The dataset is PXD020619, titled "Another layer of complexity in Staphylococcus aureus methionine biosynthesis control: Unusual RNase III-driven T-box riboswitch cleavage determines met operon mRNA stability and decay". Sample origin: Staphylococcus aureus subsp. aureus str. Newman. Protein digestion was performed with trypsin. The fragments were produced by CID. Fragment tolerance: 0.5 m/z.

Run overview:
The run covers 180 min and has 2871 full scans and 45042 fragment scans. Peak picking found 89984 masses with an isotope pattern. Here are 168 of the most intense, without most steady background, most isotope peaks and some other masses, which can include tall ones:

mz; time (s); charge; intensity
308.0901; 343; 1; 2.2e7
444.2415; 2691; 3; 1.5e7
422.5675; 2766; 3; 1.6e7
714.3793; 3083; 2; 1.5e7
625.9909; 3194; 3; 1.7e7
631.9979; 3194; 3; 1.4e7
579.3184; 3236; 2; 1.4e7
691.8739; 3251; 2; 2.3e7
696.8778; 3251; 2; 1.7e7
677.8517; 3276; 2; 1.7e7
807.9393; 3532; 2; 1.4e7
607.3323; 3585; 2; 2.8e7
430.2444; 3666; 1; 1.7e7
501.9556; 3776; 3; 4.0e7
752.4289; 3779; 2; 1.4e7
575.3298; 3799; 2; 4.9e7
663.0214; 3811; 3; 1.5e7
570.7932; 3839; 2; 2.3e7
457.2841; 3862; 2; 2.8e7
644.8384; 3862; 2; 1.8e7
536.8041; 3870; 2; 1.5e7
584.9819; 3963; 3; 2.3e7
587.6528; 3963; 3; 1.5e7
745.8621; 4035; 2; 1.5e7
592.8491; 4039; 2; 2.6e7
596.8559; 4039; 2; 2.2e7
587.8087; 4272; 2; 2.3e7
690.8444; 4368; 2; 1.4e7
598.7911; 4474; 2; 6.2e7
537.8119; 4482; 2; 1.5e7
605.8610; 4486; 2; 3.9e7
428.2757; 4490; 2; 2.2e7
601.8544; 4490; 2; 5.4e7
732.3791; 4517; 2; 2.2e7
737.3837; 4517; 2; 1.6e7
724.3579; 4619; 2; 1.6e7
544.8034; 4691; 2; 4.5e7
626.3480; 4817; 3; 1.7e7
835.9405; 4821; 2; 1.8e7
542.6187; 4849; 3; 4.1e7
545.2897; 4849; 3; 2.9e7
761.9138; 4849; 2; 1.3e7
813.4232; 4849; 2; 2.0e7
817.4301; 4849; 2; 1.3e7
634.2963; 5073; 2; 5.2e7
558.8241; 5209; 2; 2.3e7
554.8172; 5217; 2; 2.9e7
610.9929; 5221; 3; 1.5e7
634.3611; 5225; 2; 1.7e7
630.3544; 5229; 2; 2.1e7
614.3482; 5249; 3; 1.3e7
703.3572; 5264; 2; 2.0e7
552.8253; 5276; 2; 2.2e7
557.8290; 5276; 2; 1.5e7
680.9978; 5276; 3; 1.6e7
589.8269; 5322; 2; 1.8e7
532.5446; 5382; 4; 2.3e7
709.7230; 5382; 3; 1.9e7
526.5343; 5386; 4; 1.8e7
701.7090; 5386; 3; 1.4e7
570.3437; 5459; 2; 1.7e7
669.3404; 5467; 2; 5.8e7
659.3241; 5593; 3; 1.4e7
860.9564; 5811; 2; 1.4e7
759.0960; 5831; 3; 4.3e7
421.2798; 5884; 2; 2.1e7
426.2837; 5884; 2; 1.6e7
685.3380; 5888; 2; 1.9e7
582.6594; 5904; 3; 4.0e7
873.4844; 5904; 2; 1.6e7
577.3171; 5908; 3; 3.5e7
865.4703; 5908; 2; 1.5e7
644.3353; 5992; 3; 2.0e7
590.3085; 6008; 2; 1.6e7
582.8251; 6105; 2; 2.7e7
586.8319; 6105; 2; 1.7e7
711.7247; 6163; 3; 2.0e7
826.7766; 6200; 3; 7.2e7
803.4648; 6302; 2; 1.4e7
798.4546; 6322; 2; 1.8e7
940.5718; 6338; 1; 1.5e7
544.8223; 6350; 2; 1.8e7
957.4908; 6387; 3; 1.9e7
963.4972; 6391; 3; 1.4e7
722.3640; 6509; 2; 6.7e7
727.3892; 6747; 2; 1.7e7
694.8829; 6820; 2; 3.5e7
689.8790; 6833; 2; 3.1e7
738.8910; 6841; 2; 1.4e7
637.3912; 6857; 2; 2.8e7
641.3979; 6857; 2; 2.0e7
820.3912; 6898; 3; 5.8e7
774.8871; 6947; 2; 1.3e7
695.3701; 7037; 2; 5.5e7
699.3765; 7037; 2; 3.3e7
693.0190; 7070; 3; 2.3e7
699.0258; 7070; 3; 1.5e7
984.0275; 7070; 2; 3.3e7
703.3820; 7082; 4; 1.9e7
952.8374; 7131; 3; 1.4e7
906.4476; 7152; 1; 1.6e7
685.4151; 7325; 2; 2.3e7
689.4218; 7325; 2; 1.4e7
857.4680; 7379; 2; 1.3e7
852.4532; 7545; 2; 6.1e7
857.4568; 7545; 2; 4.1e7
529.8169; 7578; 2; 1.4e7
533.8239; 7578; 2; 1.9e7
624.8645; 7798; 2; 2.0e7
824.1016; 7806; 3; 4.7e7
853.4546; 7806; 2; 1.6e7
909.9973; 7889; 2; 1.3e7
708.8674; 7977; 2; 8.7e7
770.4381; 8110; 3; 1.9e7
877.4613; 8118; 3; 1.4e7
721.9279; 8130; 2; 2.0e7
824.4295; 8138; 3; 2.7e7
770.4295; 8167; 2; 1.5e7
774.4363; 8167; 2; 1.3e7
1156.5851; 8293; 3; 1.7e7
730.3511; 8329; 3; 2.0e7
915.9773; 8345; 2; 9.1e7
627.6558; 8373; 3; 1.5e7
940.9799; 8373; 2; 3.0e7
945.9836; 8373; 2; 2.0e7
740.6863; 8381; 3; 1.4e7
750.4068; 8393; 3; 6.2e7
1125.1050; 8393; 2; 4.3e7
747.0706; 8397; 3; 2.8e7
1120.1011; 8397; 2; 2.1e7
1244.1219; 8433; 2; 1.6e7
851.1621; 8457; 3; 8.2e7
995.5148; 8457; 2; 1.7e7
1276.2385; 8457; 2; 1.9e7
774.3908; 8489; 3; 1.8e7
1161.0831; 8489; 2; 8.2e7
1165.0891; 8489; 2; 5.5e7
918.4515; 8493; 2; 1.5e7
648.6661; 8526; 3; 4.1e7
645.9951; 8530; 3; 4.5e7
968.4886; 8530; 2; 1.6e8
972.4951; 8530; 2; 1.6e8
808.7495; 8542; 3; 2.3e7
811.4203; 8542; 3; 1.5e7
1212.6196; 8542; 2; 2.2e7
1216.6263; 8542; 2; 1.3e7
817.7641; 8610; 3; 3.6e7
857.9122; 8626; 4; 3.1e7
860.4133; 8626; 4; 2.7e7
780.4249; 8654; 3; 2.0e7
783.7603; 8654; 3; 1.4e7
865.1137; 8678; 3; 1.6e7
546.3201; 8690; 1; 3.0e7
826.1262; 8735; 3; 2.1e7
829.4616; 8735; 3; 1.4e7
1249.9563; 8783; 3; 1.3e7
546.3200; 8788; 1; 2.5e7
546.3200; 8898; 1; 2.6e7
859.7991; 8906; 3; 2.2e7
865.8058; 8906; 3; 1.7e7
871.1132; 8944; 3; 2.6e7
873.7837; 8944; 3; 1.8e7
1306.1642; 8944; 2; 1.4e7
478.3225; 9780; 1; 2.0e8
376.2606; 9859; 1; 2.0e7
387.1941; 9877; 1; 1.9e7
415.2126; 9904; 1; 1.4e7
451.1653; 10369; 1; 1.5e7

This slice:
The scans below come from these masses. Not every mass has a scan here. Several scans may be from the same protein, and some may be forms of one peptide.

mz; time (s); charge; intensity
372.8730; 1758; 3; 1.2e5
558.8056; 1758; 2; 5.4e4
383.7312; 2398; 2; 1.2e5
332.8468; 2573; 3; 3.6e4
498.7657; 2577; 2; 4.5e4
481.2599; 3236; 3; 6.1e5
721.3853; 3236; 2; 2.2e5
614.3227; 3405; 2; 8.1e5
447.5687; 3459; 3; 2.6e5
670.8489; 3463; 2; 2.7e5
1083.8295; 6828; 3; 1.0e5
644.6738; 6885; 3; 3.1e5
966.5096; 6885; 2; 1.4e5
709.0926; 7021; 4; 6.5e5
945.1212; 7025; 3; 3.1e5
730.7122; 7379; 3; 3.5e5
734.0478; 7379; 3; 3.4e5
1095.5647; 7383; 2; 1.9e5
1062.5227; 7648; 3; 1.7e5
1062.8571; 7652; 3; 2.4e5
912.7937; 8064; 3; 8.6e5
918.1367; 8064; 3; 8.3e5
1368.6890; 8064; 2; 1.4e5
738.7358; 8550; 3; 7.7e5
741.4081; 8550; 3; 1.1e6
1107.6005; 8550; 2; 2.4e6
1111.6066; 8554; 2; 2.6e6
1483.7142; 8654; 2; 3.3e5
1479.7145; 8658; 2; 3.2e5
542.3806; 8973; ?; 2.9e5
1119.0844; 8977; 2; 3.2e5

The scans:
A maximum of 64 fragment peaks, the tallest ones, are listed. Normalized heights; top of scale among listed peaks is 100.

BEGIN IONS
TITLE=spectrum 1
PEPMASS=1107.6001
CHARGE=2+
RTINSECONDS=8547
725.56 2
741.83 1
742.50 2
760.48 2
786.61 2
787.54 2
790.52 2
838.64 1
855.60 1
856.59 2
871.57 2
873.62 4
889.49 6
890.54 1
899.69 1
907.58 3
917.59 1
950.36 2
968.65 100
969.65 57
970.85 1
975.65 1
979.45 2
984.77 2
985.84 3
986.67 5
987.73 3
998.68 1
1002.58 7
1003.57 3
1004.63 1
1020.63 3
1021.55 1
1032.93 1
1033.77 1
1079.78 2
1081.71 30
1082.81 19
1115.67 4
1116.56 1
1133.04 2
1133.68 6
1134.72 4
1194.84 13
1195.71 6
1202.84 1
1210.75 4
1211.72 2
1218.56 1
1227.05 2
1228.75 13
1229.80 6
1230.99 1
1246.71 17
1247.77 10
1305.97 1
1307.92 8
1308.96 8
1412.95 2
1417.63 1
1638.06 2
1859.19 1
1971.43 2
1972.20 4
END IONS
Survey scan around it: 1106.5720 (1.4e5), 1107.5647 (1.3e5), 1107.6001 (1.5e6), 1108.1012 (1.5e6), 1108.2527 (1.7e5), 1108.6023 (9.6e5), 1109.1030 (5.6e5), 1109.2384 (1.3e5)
Proposed peptide: ESLTFDDVLLIPAQSDILPK (high, 90%)
Source protein: Inosine-5'-monophosphate dehydrogenase (guaB, P65169)
What each peak is:
m/z 871.57: y8
m/z 889.49: b8-H2O
m/z 890.54: b8-H2O+i
m/z 907.58: b8
m/z 968.65: y9
m/z 969.65: y9+i
m/z 1002.58: b9-H2O
m/z 1020.63: b9
m/z 1021.55: b9+i
m/z 1081.71: y10
m/z 1082.81: y10+i
m/z 1115.67: b10-H2O
m/z 1116.56: b10-H2O+i
m/z 1133.68: b10
m/z 1134.72: b10+i
m/z 1194.84: y11
m/z 1195.71: y11+i
m/z 1228.75: b11-H2O
m/z 1229.80: b11-H2O+i
m/z 1246.71: b11
m/z 1247.77: b11+i
m/z 1307.92: y12
m/z 1308.96: y12+i

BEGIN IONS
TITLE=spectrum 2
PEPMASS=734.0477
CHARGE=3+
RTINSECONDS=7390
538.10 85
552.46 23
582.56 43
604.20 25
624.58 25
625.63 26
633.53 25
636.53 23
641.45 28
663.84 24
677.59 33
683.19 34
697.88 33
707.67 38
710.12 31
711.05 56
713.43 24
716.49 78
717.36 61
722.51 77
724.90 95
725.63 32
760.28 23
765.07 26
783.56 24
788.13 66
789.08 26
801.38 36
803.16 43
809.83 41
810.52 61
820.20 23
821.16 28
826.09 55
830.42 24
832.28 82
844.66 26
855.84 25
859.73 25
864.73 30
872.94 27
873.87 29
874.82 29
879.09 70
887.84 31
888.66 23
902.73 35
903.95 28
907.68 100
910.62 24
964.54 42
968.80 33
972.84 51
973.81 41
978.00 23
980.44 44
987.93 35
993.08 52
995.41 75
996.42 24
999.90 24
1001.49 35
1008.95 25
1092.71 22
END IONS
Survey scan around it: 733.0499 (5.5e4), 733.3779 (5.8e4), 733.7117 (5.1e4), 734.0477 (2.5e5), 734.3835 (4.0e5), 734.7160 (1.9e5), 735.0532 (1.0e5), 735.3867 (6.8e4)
Proposed peptide: VVAGVGVPQITAIYDC[Carbamidomethyl]ATEAR[Label:13C(6)15N(4)] (high, 85%)
Source protein: Inosine-5'-monophosphate dehydrogenase (guaB, P65169)
What each peak is:
m/z 809.83: y14^2
m/z 832.28: y7
m/z 859.73: y15^2
m/z 887.84: y16^2
m/z 995.41: y8
m/z 996.42: y8+i
m/z 1001.49: y19^2
m/z 1092.71: b12

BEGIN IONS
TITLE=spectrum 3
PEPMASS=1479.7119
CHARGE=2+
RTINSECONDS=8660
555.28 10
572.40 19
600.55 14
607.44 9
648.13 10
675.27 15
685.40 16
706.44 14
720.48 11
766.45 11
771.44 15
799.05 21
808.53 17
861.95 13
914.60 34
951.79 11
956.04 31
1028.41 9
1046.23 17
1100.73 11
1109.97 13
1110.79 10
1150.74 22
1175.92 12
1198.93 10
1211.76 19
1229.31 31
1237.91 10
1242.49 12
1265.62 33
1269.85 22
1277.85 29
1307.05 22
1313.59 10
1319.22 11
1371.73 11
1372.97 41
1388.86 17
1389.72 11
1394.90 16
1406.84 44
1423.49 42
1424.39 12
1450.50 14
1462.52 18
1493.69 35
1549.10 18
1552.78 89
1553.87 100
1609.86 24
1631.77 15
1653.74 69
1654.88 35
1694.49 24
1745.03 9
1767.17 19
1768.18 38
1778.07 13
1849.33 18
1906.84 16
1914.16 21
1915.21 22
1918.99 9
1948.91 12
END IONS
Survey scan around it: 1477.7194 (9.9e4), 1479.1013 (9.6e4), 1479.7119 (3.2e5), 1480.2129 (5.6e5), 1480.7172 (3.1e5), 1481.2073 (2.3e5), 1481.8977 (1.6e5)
Proposed peptide: SENGVISNPFFLTPEESVYEAEALMGK (high, 90%)
Source protein: Inosine-5'-monophosphate dehydrogenase (guaB, P65169)
What each peak is:
m/z 572.40: a6
m/z 600.55: b6
m/z 1028.41: b10-NH3
m/z 1277.85: a12
m/z 1371.73: y25^2
m/z 1388.86: b13-H2O
m/z 1389.72: b13-H2O+i
m/z 1406.84: b13
m/z 1552.78: y14
m/z 1553.87: y14+i
m/z 1653.74: y15
m/z 1654.88: y15+i
m/z 1745.03: b16-NH3
m/z 1767.17: y16
m/z 1914.16: y17
m/z 1915.21: y17+i

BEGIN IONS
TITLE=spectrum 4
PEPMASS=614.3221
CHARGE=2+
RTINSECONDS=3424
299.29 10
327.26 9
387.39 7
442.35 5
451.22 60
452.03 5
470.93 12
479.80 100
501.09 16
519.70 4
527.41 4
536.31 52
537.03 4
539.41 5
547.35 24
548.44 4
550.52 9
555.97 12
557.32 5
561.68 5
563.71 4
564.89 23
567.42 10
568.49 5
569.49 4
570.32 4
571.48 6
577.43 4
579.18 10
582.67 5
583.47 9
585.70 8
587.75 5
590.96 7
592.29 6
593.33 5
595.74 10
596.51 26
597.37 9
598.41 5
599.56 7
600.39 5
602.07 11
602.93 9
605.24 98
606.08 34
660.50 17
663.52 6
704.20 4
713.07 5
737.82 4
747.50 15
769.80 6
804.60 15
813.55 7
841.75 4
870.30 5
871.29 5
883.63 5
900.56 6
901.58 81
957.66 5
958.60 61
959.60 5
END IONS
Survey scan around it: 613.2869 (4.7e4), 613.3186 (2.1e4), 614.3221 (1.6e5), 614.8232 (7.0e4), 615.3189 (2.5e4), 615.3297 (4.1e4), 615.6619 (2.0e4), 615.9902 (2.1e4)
Proposed peptide: VGIGPGSIC[Carbamidomethyl]TTR[Label:13C(6)15N(4)] (very high, 99%)
Source protein: Inosine-5'-monophosphate dehydrogenase (guaB, P65169)
What each peak is:
m/z 299.29: a4
m/z 327.26: b4
m/z 387.39: y3
m/z 451.22: y8^2
m/z 470.93: y9-H2O^2
m/z 479.80: y9^2
m/z 536.31: y10^2
m/z 547.35: y4
m/z 548.44: y4+i
m/z 555.97: y11-H2O^2
m/z 564.89: y11^2
m/z 605.24: parent-H2O^2
m/z 660.50: y5
m/z 663.52: b8-H2O
m/z 747.50: y6
m/z 804.60: y7
m/z 813.55: a9
m/z 883.63: y8-H2O
m/z 901.58: y8
m/z 958.60: y9
m/z 959.60: y9+i

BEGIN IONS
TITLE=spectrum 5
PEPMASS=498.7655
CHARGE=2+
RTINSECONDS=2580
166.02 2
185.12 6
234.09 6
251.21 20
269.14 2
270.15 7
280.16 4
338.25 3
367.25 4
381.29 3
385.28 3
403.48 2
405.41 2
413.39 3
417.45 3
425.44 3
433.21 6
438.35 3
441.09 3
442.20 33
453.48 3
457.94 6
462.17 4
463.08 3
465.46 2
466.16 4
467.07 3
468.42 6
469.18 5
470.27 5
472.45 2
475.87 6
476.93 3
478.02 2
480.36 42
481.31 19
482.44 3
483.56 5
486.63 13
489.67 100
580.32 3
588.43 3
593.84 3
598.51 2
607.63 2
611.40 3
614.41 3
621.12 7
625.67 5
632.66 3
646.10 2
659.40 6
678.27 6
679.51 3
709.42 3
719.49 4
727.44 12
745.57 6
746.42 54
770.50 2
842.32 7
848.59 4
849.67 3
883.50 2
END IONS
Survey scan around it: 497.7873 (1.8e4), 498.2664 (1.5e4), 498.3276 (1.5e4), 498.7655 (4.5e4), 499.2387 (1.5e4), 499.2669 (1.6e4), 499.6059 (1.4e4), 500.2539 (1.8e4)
Proposed peptide: IHSFIEDK[Label:13C(6)15N(2)] (very high, 99%)
Source protein: a variant or close relative of Probable glycine dehydrogenase (decarboxylating) subunit 1 (gcvPA, P64217)
What each peak is:
m/z 251.21: b2
m/z 270.15: y2
m/z 338.25: b3
m/z 442.20: y7^2
m/z 489.67: parent-H2O^2
m/z 580.32: b5-H2O
m/z 598.51: b5
m/z 659.40: y5
m/z 709.42: b6-H2O
m/z 727.44: b6
m/z 746.42: y6
m/z 883.50: y7

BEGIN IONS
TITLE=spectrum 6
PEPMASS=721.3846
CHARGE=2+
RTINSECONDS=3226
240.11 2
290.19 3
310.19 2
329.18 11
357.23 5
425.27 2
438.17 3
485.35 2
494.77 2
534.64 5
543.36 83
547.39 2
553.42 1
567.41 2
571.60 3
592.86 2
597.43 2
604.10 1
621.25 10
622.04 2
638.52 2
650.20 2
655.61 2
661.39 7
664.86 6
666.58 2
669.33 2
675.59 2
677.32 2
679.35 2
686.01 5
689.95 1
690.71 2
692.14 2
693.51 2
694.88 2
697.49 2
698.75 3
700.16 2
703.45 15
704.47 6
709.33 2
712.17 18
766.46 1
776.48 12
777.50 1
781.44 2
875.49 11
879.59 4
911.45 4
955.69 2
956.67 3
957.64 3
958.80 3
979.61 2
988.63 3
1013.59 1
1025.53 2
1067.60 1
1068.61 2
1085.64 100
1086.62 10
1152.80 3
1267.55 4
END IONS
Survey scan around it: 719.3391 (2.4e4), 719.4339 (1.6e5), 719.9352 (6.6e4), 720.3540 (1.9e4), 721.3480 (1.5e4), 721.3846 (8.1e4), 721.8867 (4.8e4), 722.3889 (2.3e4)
Proposed peptide: ISGVPIVDNKEDR (very high, 99%)
Source protein: Inosine-5'-monophosphate dehydrogenase (guaB, P65169)
What each peak is:
m/z 240.11: b3-H2O
m/z 290.19: y2
m/z 329.18: a4
m/z 357.23: b4
m/z 543.36: y9^2
m/z 547.39: y4
m/z 567.41: b6
m/z 621.25: y11^2
m/z 661.39: y5
m/z 664.86: y12^2
m/z 666.58: b7
m/z 712.17: parent-H2O^2
m/z 776.48: y6
m/z 777.50: y6+i
m/z 875.49: y7
m/z 988.63: y8
m/z 1085.64: y9
m/z 1086.62: y9+i
m/z 1152.80: b11

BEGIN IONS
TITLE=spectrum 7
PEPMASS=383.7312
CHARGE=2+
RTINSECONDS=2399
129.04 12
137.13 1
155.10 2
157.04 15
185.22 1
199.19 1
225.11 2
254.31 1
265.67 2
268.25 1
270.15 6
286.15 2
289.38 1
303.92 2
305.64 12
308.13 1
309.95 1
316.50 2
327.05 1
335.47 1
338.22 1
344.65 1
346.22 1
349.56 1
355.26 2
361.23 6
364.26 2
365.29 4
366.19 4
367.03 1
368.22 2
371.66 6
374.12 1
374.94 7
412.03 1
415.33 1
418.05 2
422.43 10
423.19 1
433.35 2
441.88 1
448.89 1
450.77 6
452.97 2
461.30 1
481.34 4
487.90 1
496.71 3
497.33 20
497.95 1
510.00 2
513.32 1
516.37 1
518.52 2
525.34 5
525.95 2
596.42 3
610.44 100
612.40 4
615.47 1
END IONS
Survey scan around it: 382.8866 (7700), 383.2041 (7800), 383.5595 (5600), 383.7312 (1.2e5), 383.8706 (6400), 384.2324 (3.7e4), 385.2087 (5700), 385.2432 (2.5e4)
Proposed peptide: GVIDQVK[Label:13C(6)15N(2)] (very high, 99%)
Source protein: Inosine-5'-monophosphate dehydrogenase (guaB, P65169)
What each peak is:
m/z 129.04: a2
m/z 157.04: b2
m/z 270.15: b3
m/z 305.64: y5^2
m/z 364.26: y3-H2O
m/z 365.29: y3-NH3
m/z 374.94: parent-H2O^2
m/z 497.33: y4
m/z 610.44: y5
m/z 612.40: b6

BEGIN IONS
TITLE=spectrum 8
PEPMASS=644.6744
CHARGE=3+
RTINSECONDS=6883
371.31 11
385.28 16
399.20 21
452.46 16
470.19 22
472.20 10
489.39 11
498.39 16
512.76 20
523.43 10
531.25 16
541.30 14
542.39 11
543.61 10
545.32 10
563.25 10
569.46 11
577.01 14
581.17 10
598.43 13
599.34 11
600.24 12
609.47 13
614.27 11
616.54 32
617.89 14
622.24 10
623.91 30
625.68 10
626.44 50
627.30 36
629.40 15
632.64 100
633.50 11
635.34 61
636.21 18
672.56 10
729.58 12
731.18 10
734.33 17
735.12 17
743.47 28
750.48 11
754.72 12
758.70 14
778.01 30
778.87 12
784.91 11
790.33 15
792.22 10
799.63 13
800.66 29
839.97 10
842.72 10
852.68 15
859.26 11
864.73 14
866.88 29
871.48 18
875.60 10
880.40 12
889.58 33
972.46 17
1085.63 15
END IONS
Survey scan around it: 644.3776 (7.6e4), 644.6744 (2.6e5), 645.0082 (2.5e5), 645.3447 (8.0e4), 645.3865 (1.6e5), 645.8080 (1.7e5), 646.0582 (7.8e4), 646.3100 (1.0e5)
Proposed peptide: K[Label:13C(6)15N(2)]GFEVLDGTSFNEFVVK[Label:13C(6)15N(2)] (very high, 99%)
Source protein: Probable glycine dehydrogenase (decarboxylating) subunit 1 (gcvPA, P64217)
What each peak is:
m/z 399.20: b7^2
m/z 470.19: b4
m/z 489.39: y8^2
m/z 569.46: b5
m/z 629.40: y5
m/z 743.47: y6
m/z 790.33: b14^2
m/z 839.97: b15^2
m/z 889.58: b16^2

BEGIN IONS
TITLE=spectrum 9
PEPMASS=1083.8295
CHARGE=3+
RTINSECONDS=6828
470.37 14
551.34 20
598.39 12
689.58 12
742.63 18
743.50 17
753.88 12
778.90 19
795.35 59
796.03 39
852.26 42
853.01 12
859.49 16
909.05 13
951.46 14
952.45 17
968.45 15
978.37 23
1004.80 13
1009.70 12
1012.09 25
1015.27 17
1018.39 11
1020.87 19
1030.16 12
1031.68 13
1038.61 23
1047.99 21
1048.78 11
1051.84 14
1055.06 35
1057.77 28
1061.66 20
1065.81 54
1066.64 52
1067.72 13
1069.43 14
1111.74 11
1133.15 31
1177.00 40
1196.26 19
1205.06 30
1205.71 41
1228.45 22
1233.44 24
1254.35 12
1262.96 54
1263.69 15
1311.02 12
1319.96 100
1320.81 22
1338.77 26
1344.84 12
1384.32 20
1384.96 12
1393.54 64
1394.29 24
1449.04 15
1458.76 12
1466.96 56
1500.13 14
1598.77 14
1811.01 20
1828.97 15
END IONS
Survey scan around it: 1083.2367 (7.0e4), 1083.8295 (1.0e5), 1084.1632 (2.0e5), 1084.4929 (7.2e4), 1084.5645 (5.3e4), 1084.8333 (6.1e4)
Proposed peptide: TSEFFNDGSVGSGFDLPDKTC[Carbamidomethyl]ETC[Carbamidomethyl]GAPLIK (very high, 99%)
Source protein: DNA polymerase III PolC-type (polC, A6QGG4)
What each peak is:
m/z 470.37: y4
m/z 598.39: y6
m/z 689.58: y12^2
m/z 795.35: y14^2
m/z 852.26: y15^2
m/z 859.49: y8
m/z 968.45: b9-NH3
m/z 978.37: y27^3
m/z 1051.84: b20^2
m/z 1055.06: y19^2
m/z 1133.15: y21^2
m/z 1177.00: y22^2
m/z 1196.26: b22^2 or y23-H2O^2
m/z 1205.06: y23^2
m/z 1228.45: b12
m/z 1262.96: y24^2
m/z 1319.96: y25^2
m/z 1384.32: y26-H2O^2
m/z 1393.54: y26^2
m/z 1466.96: y27^2

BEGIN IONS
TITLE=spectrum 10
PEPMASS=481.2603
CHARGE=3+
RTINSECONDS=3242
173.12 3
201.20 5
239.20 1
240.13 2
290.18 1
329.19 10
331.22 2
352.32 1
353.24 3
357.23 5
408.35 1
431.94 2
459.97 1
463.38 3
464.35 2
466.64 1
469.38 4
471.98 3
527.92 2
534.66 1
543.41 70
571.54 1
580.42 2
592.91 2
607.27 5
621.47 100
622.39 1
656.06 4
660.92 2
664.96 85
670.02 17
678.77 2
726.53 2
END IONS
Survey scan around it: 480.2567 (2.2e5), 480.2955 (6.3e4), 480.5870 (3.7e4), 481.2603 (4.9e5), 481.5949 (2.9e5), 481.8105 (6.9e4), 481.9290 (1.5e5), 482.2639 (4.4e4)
The same neutral mass as scan 6, at another charge and at about the same time. The peaks in common include that scan's b4, y9^2, y11^2 and y12^2.
Proposed peptide: ISGVPIVDNKEDR (very high, 99%)
Source protein: Inosine-5'-monophosphate dehydrogenase (guaB, P65169)
What each peak is:
m/z 173.12: a2
m/z 201.20: b2
m/z 329.19: a4
m/z 357.23: b4
m/z 543.41: y9^2
m/z 592.91: y10^2
m/z 621.47: y11^2
m/z 656.06: y12-H2O^2
m/z 664.96: y12^2

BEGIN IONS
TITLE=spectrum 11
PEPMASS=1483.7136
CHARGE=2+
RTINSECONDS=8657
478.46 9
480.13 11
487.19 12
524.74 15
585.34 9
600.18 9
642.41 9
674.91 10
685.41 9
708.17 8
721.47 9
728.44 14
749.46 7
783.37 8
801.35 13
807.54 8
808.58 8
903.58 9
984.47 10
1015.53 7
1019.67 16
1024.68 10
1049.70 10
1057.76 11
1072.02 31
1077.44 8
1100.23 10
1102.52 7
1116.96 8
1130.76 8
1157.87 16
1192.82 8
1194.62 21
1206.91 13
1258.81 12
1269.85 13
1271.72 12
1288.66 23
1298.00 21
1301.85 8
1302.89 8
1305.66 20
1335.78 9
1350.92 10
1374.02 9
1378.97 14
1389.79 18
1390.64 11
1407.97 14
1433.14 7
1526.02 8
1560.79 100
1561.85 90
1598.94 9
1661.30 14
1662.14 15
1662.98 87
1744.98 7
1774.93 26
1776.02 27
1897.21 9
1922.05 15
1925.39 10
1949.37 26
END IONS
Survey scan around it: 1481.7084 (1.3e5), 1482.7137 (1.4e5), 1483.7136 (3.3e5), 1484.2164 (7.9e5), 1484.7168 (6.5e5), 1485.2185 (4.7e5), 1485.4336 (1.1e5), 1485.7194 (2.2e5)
Compared with scan 3, the neutral mass is about 8.00 Da heavier. Recurring here: scan 3's b6. Shifted by that mass: that scan's y14 to 1560.79, y16 to 1774.93, y17 to 1922.05.
Proposed peptide: SENGVISNPFFLTPEESVYEAEALMGK[Label:13C(6)15N(2)] (high, 90%)
Source protein: Inosine-5'-monophosphate dehydrogenase (guaB, P65169)
What each peak is:
m/z 487.19: b5
m/z 600.18: b6
m/z 783.37: b8-H2O
m/z 801.35: b8
m/z 1019.67: y9
m/z 1192.82: b11
m/z 1288.66: b12-NH3
m/z 1305.66: b12
m/z 1389.79: b13-NH3
m/z 1390.64: b13-NH3+i
m/z 1560.79: y14
m/z 1561.85: y14+i
m/z 1744.98: b16-NH3
m/z 1774.93: y16
m/z 1776.02: y16+i
m/z 1922.05: y17

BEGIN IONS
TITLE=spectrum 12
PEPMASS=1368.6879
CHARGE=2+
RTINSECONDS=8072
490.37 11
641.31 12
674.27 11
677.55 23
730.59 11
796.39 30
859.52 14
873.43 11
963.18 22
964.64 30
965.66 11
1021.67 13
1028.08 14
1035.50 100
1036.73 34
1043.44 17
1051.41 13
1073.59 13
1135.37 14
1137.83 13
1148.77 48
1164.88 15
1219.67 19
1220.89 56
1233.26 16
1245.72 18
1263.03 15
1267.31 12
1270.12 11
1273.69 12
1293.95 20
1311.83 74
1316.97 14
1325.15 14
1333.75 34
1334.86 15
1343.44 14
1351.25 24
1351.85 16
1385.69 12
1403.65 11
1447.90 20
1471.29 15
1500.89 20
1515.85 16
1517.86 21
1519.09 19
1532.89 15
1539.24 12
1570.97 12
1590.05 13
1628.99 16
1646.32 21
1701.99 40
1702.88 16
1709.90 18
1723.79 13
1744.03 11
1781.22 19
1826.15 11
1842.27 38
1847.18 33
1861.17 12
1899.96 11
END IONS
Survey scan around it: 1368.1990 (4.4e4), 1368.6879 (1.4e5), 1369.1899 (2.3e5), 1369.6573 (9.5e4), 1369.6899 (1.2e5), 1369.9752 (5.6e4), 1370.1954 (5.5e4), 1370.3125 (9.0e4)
Proposed peptide: DKATSNIC[Carbamidomethyl]SNQALNALASSIAMSALGK (high, 90%)
Source protein: Probable glycine dehydrogenase (decarboxylating) subunit 1 (gcvPA, P64217)
What each peak is:
m/z 677.55: y7
m/z 730.59: b7
m/z 859.52: y9-H2O
m/z 873.43: b8-NH3
m/z 964.64: y10
m/z 965.66: y10+i
m/z 1035.50: y11
m/z 1073.59: b10-H2O
m/z 1148.77: y12
m/z 1219.67: b11 or y13
m/z 1267.31: b25^2
m/z 1273.69: b12-NH3
m/z 1333.75: y14
m/z 1334.86: y14+i
m/z 1385.69: b13-H2O
m/z 1403.65: b13
m/z 1500.89: b14-NH3 or y16-NH3
m/z 1517.86: b14 or y16
m/z 1570.97: b15-H2O
m/z 1628.99: y17-NH3
m/z 1701.99: b16
m/z 1702.88: b16+i
m/z 1847.18: y19

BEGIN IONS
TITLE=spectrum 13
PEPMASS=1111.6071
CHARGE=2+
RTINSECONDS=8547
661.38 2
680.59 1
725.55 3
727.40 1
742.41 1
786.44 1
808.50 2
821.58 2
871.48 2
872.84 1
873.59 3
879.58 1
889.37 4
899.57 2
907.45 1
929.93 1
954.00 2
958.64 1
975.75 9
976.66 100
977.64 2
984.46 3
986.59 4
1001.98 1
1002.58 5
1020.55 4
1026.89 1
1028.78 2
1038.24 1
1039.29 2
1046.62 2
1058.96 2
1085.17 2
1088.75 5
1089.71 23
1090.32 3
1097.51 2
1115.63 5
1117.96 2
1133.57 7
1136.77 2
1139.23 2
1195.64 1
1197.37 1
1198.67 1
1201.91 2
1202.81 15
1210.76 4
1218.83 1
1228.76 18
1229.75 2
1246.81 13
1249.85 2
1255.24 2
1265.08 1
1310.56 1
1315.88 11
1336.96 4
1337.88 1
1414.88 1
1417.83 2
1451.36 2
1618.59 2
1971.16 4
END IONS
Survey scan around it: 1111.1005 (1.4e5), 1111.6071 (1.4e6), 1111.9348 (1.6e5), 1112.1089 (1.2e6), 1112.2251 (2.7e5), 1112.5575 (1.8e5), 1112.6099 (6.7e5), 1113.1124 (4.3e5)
Relative to scan 1, this peptide measures about 8.01 Da heavier. Recurring here: scan 1's b9, b10 and b11. Shifted by that mass: that scan's y9 to 976.66, y10 to 1089.71, y11 to 1202.81, y12 to 1315.88.
Proposed peptide: ESLTFDDVLLIPAQSDILPK[Label:13C(6)15N(2)] (very high, 99%)
Source protein: Inosine-5'-monophosphate dehydrogenase (guaB, P65169)
What each peak is:
m/z 889.37: b8-H2O
m/z 976.66: y9
m/z 977.64: y9+i
m/z 1002.58: b9-H2O
m/z 1020.55: b9
m/z 1089.71: y10
m/z 1115.63: b10-H2O
m/z 1133.57: b10
m/z 1202.81: y11
m/z 1228.76: b11-H2O
m/z 1229.75: b11-H2O+i
m/z 1246.81: b11
m/z 1315.88: y12
m/z 1971.16: b18

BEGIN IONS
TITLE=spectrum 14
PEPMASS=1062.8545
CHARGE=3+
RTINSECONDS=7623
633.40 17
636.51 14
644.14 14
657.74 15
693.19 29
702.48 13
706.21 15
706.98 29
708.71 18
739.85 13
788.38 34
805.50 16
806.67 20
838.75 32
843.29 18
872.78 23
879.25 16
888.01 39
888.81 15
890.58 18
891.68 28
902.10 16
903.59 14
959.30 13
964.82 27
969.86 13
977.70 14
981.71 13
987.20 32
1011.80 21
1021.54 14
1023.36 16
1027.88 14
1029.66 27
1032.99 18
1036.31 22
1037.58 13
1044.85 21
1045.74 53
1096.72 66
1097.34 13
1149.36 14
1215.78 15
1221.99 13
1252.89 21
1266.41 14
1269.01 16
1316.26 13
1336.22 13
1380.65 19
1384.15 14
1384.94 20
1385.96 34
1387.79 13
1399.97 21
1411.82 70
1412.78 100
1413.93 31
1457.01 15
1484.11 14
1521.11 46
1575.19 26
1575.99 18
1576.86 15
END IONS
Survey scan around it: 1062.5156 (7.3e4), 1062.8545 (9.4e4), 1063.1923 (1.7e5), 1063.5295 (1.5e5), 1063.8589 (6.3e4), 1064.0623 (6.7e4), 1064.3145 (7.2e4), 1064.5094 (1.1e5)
Proposed peptide: KLEAAVDDETAAVAVQYPN[Deamidated]FYGSIEDLEK (very low, 35%); or KLEAAVDDETAAVAVQYPNFYGSIEDLEK at M+1 (very low, 5%)
Source protein: Probable glycine dehydrogenase (decarboxylating) subunit 1 (gcvPA, P64217), if the peptide is right
What each peak is (first sequence):
m/z 633.40: y5
m/z 693.19: b14^2
m/z 706.98: y12^2
m/z 788.38: y13^2
m/z 806.67: b16^2
m/z 888.01: b17^2
m/z 890.58: y8
m/z 902.10: y15^2
m/z 987.20: y17^2
m/z 1149.36: b21^2
m/z 1399.97: b26^2 or y26-H2O^2
m/z 1412.78: y12
m/z 1413.93: y12+i
m/z 1521.11: b28^2

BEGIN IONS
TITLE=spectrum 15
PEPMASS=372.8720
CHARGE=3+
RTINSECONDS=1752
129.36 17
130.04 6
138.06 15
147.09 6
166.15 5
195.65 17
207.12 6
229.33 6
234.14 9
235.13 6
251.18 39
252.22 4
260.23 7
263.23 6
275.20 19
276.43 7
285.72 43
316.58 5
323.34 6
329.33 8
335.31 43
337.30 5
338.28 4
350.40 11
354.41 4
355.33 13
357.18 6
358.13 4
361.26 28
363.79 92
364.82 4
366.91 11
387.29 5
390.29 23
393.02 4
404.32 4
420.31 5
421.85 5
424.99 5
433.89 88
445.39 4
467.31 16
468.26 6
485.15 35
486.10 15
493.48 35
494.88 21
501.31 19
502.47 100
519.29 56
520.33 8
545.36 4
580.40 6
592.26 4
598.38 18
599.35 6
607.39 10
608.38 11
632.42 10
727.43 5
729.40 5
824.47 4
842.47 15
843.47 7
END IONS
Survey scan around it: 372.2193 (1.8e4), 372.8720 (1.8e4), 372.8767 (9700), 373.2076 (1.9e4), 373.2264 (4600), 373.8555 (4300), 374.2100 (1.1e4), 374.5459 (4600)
Against scan 5, this peptide measures about 120.08 Da heavier. Shared peaks include scan 5's b2, b5 and b6. Moved by the same mass, divided by the ion's charge: scan 5's y2 to 390.29 (y3 here), y7^2 to 502.47 (y8^2 here).
Proposed peptide: IHSFIEDKK (very high, 99%)
Source protein: a variant or close relative of Probable glycine dehydrogenase (decarboxylating) subunit 1 (gcvPA, P64217)
What each peak is:
m/z 138.06: y2^2
m/z 147.09: y1
m/z 195.65: y3^2
m/z 234.14: b4-H2O^2 or b2-NH3
m/z 251.18: b2
m/z 260.23: y4^2
m/z 275.20: y2
m/z 335.31: y8^3
m/z 355.33: b6-H2O^2
m/z 366.91: parent-H2O^3
m/z 390.29: y3
m/z 421.85: b7^2
m/z 433.89: y7^2
m/z 467.31: b4-H2O
m/z 468.26: b4-H2O+i
m/z 493.48: y8-H2O^2
m/z 501.31: y4-H2O
m/z 502.47: y8^2
m/z 519.29: y4
m/z 520.33: y4+i
m/z 598.38: b5
m/z 599.35: b5+i
m/z 632.42: y5
m/z 727.43: b6
m/z 842.47: b7
m/z 843.47: b7+i

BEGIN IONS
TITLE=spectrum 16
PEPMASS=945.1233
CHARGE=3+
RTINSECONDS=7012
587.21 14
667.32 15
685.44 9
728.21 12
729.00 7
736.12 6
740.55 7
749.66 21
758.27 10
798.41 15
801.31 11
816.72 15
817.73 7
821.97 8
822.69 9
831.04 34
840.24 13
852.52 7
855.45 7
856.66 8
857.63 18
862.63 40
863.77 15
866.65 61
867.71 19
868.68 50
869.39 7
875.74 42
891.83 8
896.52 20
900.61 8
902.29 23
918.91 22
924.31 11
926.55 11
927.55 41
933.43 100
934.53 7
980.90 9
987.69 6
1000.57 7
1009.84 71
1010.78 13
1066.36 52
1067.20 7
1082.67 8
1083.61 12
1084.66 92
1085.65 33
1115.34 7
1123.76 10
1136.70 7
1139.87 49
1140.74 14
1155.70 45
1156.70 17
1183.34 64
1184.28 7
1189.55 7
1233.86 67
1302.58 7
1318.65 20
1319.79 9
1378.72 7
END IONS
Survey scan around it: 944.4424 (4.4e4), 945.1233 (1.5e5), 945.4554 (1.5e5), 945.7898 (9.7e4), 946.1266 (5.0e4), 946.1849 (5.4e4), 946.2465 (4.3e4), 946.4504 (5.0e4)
Proposed peptide: ETHTSFLGAGVYDHYAPSVVDAMISR[Label:13C(6)15N(4)] (very high, 99%)
Source protein: Probable glycine dehydrogenase (decarboxylating) subunit 1 (gcvPA, P64217)
What each peak is:
m/z 587.21: y5
m/z 685.44: y6-NH3 or b6-H2O
m/z 758.27: b14^2
m/z 798.41: b7-H2O
m/z 801.31: y7
m/z 831.04: b15-H2O^2
m/z 840.24: b15^2
m/z 855.45: b8-H2O
m/z 866.65: b16-H2O^2
m/z 868.68: y24^3
m/z 875.74: b16^2
m/z 900.61: y8
m/z 902.29: y25^3
m/z 924.31: b17^2
m/z 926.55: b9-H2O
m/z 980.90: y18^2
m/z 987.69: y9
m/z 1000.57: y19-H2O^2
m/z 1009.84: y19^2
m/z 1066.36: y20^2
m/z 1082.67: b11-H2O
m/z 1084.66: y10
m/z 1085.65: y10+i
m/z 1139.87: y21^2
m/z 1155.70: y11
m/z 1156.70: y11+i
m/z 1183.34: y22^2
m/z 1233.86: y23^2
m/z 1302.58: y24^2
m/z 1318.65: y12
m/z 1319.79: y12+i
m/z 1378.72: b13

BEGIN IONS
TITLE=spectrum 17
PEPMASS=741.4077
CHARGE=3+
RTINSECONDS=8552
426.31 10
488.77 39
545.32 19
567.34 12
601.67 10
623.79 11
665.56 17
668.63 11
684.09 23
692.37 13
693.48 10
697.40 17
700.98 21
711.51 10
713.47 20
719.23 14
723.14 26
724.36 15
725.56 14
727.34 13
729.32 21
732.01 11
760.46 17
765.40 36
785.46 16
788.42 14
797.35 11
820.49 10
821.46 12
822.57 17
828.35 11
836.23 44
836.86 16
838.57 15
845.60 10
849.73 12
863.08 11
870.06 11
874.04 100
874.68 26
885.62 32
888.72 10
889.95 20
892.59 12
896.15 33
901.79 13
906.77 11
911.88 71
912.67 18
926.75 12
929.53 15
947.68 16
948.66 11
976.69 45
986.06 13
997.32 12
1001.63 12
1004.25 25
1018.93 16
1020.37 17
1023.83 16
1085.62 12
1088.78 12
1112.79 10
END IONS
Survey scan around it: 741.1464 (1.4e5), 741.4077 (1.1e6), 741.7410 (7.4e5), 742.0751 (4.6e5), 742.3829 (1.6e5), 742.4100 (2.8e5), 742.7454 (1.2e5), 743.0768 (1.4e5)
Proposed peptide: ESLTFDDVLLIPAQSDILPK[Label:13C(6)15N(2)] (low, 40%)
Source protein: Inosine-5'-monophosphate dehydrogenase (guaB, P65169), if the peptide is right
What each peak is:
m/z 488.77: y9^2
m/z 545.32: y10^2
m/z 567.34: b10^2
m/z 623.79: b11^2
m/z 765.40: y14^2
m/z 896.15: y16^2
m/z 929.53: b17^2
m/z 976.69: y9
m/z 986.06: b18^2
m/z 1020.37: b9

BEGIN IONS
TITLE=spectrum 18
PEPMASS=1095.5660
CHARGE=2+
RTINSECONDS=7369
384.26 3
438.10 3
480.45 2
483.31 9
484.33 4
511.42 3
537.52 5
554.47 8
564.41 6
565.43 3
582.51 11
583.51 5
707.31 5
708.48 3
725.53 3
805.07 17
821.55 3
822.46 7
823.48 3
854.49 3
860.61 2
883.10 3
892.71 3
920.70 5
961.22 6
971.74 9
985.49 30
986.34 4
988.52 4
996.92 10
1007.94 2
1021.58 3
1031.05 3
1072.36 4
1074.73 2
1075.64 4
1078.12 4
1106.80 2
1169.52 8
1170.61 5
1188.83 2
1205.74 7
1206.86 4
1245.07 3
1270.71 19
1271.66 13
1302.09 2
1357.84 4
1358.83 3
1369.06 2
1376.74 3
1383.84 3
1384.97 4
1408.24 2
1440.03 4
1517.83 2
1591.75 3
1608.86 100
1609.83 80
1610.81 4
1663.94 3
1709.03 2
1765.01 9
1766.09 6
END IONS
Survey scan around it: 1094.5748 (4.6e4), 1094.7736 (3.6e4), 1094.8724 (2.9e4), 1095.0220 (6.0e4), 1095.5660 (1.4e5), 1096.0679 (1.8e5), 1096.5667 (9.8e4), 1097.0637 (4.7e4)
Relative to scan 2, this peptide measures about 10.00 Da lighter. Shifted by that mass, divided by the ion's charge: that scan's y7 to 822.46, y8 to 985.49, y14^2 to 805.07, y15^2 to 854.49, y16^2 to 883.10.
Proposed peptide: VVAGVGVPQITAIYDC[Carbamidomethyl]ATEAR (very high, 99%)
Source protein: Inosine-5'-monophosphate dehydrogenase (guaB, P65169)
What each peak is:
m/z 483.31: b6
m/z 554.47: a7
m/z 564.41: b7-H2O
m/z 582.51: b7
m/z 583.51: b7+i
m/z 707.31: y6
m/z 708.48: y6+i
m/z 805.07: y14^2
m/z 822.46: y7
m/z 823.48: y7+i
m/z 854.49: y15^2
m/z 883.10: y16^2
m/z 892.71: a10
m/z 920.70: b10
m/z 961.22: y18^2
m/z 985.49: y8
m/z 986.34: y8+i
m/z 996.92: y19^2
m/z 1021.58: b11
m/z 1074.73: b12-H2O
m/z 1075.64: b12-NH3
m/z 1169.52: y10
m/z 1170.61: y10+i
m/z 1188.83: b13-NH3
m/z 1205.74: b13
m/z 1206.86: b13+i
m/z 1270.71: y11
m/z 1271.66: y11+i
m/z 1369.06: b14
m/z 1383.84: y12
m/z 1591.75: y14-NH3
m/z 1608.86: y14
m/z 1609.83: y14+i
m/z 1765.01: y16
m/z 1766.09: y16+i

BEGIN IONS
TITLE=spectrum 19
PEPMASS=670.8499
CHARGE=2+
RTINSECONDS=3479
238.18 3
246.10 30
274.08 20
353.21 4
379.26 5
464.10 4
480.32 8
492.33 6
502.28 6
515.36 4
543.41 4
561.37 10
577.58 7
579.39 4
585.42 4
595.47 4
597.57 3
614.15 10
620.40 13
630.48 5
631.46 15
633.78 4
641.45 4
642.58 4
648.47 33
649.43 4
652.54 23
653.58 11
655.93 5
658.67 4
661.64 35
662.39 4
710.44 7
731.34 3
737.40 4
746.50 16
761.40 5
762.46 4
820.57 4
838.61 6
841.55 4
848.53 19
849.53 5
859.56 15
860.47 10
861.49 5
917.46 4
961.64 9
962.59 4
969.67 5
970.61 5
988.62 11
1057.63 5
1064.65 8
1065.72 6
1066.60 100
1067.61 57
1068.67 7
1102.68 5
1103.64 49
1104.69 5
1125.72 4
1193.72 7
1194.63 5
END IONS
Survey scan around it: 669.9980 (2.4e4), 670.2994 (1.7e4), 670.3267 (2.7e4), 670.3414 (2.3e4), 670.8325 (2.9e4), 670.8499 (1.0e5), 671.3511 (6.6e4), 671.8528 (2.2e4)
Proposed peptide: TK[Label:13C(6)15N(2)]DEIDTFVEK[Label:13C(6)15N(2)] (very high, 99%)
Source protein: Probable glycine dehydrogenase (decarboxylating) subunit 1 (gcvPA, P64217)
What each peak is:
m/z 238.18: b2
m/z 353.21: b3
m/z 595.47: b5
m/z 620.40: y10^2
m/z 631.46: y5
m/z 661.64: parent-H2O^2
m/z 710.44: b6
m/z 746.50: y6
m/z 841.55: y7-H2O
m/z 859.56: y7
m/z 860.47: y7+i
m/z 988.62: y8
m/z 1057.63: b9
m/z 1103.64: y9
m/z 1104.69: y9+i

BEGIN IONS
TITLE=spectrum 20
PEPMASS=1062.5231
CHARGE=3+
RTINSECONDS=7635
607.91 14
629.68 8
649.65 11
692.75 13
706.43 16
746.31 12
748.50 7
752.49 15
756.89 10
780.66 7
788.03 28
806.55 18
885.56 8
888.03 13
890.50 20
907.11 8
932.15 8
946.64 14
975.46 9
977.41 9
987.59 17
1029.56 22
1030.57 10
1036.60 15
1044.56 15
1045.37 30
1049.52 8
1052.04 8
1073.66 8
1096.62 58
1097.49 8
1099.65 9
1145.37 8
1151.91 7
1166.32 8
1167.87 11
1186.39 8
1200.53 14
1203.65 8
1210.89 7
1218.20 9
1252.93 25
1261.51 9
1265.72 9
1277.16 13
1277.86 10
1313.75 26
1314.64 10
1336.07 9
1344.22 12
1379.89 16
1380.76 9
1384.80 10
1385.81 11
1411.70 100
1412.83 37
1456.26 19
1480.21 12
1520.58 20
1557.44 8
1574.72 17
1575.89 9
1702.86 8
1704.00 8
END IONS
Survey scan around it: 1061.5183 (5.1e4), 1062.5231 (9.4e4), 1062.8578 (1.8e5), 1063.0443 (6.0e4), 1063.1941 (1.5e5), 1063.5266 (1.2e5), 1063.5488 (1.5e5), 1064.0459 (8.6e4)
Proposed peptide: KLEAAVDDETAAVAVQYPNFYGSIEDLEK (high, 90%)
Source protein: Probable glycine dehydrogenase (decarboxylating) subunit 1 (gcvPA, P64217)
What each peak is:
m/z 607.91: b12^2
m/z 692.75: b14^2
m/z 706.43: y12^2
m/z 746.31: y6
m/z 788.03: y13^2
m/z 806.55: b16^2
m/z 888.03: b17^2
m/z 890.50: y8
m/z 1044.56: a10
m/z 1200.53: y10
m/z 1277.16: b24^2
m/z 1313.75: b13
m/z 1314.64: y11
m/z 1384.80: b14
m/z 1411.70: y12
m/z 1412.83: y12+i
m/z 1574.72: y13
m/z 1575.89: y13+i
m/z 1702.86: y14
m/z 1704.00: y14+i

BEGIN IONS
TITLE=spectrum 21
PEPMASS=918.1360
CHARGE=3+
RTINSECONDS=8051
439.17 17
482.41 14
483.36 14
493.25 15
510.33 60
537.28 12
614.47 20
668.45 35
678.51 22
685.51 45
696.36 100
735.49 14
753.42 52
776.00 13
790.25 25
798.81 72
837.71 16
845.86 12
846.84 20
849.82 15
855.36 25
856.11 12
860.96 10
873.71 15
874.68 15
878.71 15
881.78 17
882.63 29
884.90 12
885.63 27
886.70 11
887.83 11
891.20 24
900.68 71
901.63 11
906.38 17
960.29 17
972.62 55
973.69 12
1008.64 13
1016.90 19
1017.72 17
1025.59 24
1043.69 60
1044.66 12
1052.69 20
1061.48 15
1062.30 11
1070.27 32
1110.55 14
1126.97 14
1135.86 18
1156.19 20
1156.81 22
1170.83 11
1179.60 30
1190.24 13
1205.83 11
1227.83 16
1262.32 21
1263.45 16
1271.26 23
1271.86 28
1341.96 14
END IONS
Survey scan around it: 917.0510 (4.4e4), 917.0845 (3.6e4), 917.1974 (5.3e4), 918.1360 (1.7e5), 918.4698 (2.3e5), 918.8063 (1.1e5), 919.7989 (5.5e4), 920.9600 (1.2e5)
Proposed peptide: DK[Label:13C(6)15N(2)]ATSNIC[Carbamidomethyl]SNQALNALASSIAMSALGK[Label:13C(6)15N(2)] (high, 90%)
Source protein: Probable glycine dehydrogenase (decarboxylating) subunit 1 (gcvPA, P64217)
What each peak is:
m/z 668.45: y7-NH3
m/z 685.51: y7
m/z 798.81: b15^2 or y8
m/z 884.90: y18^2
m/z 885.63: y9
m/z 886.70: y9+i
m/z 891.20: b17^2
m/z 972.62: y10
m/z 973.69: y10+i
m/z 1025.59: b20-H2O^2 or y11-H2O
m/z 1043.69: y11
m/z 1044.66: y11+i
m/z 1070.27: b21^2
m/z 1135.86: b22^2
m/z 1156.81: y12
m/z 1205.83: b24-H2O^2
m/z 1227.83: y13
m/z 1262.32: b25-H2O^2
m/z 1271.26: b25^2
m/z 1341.96: y14

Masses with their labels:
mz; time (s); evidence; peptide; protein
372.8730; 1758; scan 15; IHSFIEDKK; a variant or close relative of gcvPA
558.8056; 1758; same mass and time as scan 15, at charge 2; IHSFIEDKK; a variant or close relative of gcvPA
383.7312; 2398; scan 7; GVIDQVK[Label:13C(6)15N(2)]; guaB
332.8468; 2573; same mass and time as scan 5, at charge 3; IHSFIEDK[Label:13C(6)15N(2)]; a variant or close relative of gcvPA
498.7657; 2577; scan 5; IHSFIEDK[Label:13C(6)15N(2)]; a variant or close relative of gcvPA
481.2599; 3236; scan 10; ISGVPIVDNKEDR; guaB
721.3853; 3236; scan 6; ISGVPIVDNKEDR; guaB
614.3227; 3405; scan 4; VGIGPGSIC[Carbamidomethyl]TTR[Label:13C(6)15N(4)]; guaB
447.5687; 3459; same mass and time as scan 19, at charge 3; TK[Label:13C(6)15N(2)]DEIDTFVEK[Label:13C(6)15N(2)]; gcvPA
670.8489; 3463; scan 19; TK[Label:13C(6)15N(2)]DEIDTFVEK[Label:13C(6)15N(2)]; gcvPA
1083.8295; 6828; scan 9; TSEFFNDGSVGSGFDLPDKTC[Carbamidomethyl]ETC[Carbamidomethyl]GAPLIK; polC
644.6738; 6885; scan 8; K[Label:13C(6)15N(2)]GFEVLDGTSFNEFVVK[Label:13C(6)15N(2)]; gcvPA
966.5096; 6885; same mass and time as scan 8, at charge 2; K[Label:13C(6)15N(2)]GFEVLDGTSFNEFVVK[Label:13C(6)15N(2)]; gcvPA
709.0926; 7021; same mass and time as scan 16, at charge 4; ETHTSFLGAGVYDHYAPSVVDAMISR[Label:13C(6)15N(4)]; gcvPA
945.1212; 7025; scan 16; ETHTSFLGAGVYDHYAPSVVDAMISR[Label:13C(6)15N(4)]; gcvPA
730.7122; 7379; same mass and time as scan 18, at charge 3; VVAGVGVPQITAIYDC[Carbamidomethyl]ATEAR; guaB
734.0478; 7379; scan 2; VVAGVGVPQITAIYDC[Carbamidomethyl]ATEAR[Label:13C(6)15N(4)]; guaB
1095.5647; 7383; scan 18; VVAGVGVPQITAIYDC[Carbamidomethyl]ATEAR; guaB
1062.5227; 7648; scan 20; KLEAAVDDETAAVAVQYPNFYGSIEDLEK; gcvPA
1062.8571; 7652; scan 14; KLEAAVDDETAAVAVQYPN[Deamidated]FYGSIEDLEK (only a guess); gcvPA, if the peptide is right
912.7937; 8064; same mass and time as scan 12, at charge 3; DKATSNIC[Carbamidomethyl]SNQALNALASSIAMSALGK; gcvPA
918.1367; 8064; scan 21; DK[Label:13C(6)15N(2)]ATSNIC[Carbamidomethyl]SNQALNALASSIAMSALGK[Label:13C(6)15N(2)]; gcvPA
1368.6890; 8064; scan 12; DKATSNIC[Carbamidomethyl]SNQALNALASSIAMSALGK; gcvPA
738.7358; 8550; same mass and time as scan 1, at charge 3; ESLTFDDVLLIPAQSDILPK; guaB
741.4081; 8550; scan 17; ESLTFDDVLLIPAQSDILPK[Label:13C(6)15N(2)] (only a guess); guaB, if the peptide is right
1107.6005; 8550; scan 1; ESLTFDDVLLIPAQSDILPK; guaB
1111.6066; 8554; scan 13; ESLTFDDVLLIPAQSDILPK[Label:13C(6)15N(2)]; guaB
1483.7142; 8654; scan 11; SENGVISNPFFLTPEESVYEAEALMGK[Label:13C(6)15N(2)]; guaB
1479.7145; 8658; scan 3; SENGVISNPFFLTPEESVYEAEALMGK; guaB
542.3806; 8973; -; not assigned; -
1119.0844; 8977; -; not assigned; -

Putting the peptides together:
- Scans 1, 2, 3, 4, 6, 7, 10, 11, 13 and 18: 6 peptides of Inosine-5'-monophosphate dehydrogenase (guaB, P65169). These scans cover residues 9-28, 91-117, 120-132, 258-264 and 299-331 of its 488 residues. Scan 17 may belong here too.
- Scans 5, 8, 12, 15, 16, 19, 20 and 21: 7 peptides of Probable glycine dehydrogenase (decarboxylating) subunit 1 (gcvPA, P64217) or of its close relatives. Scan 14 may belong here too.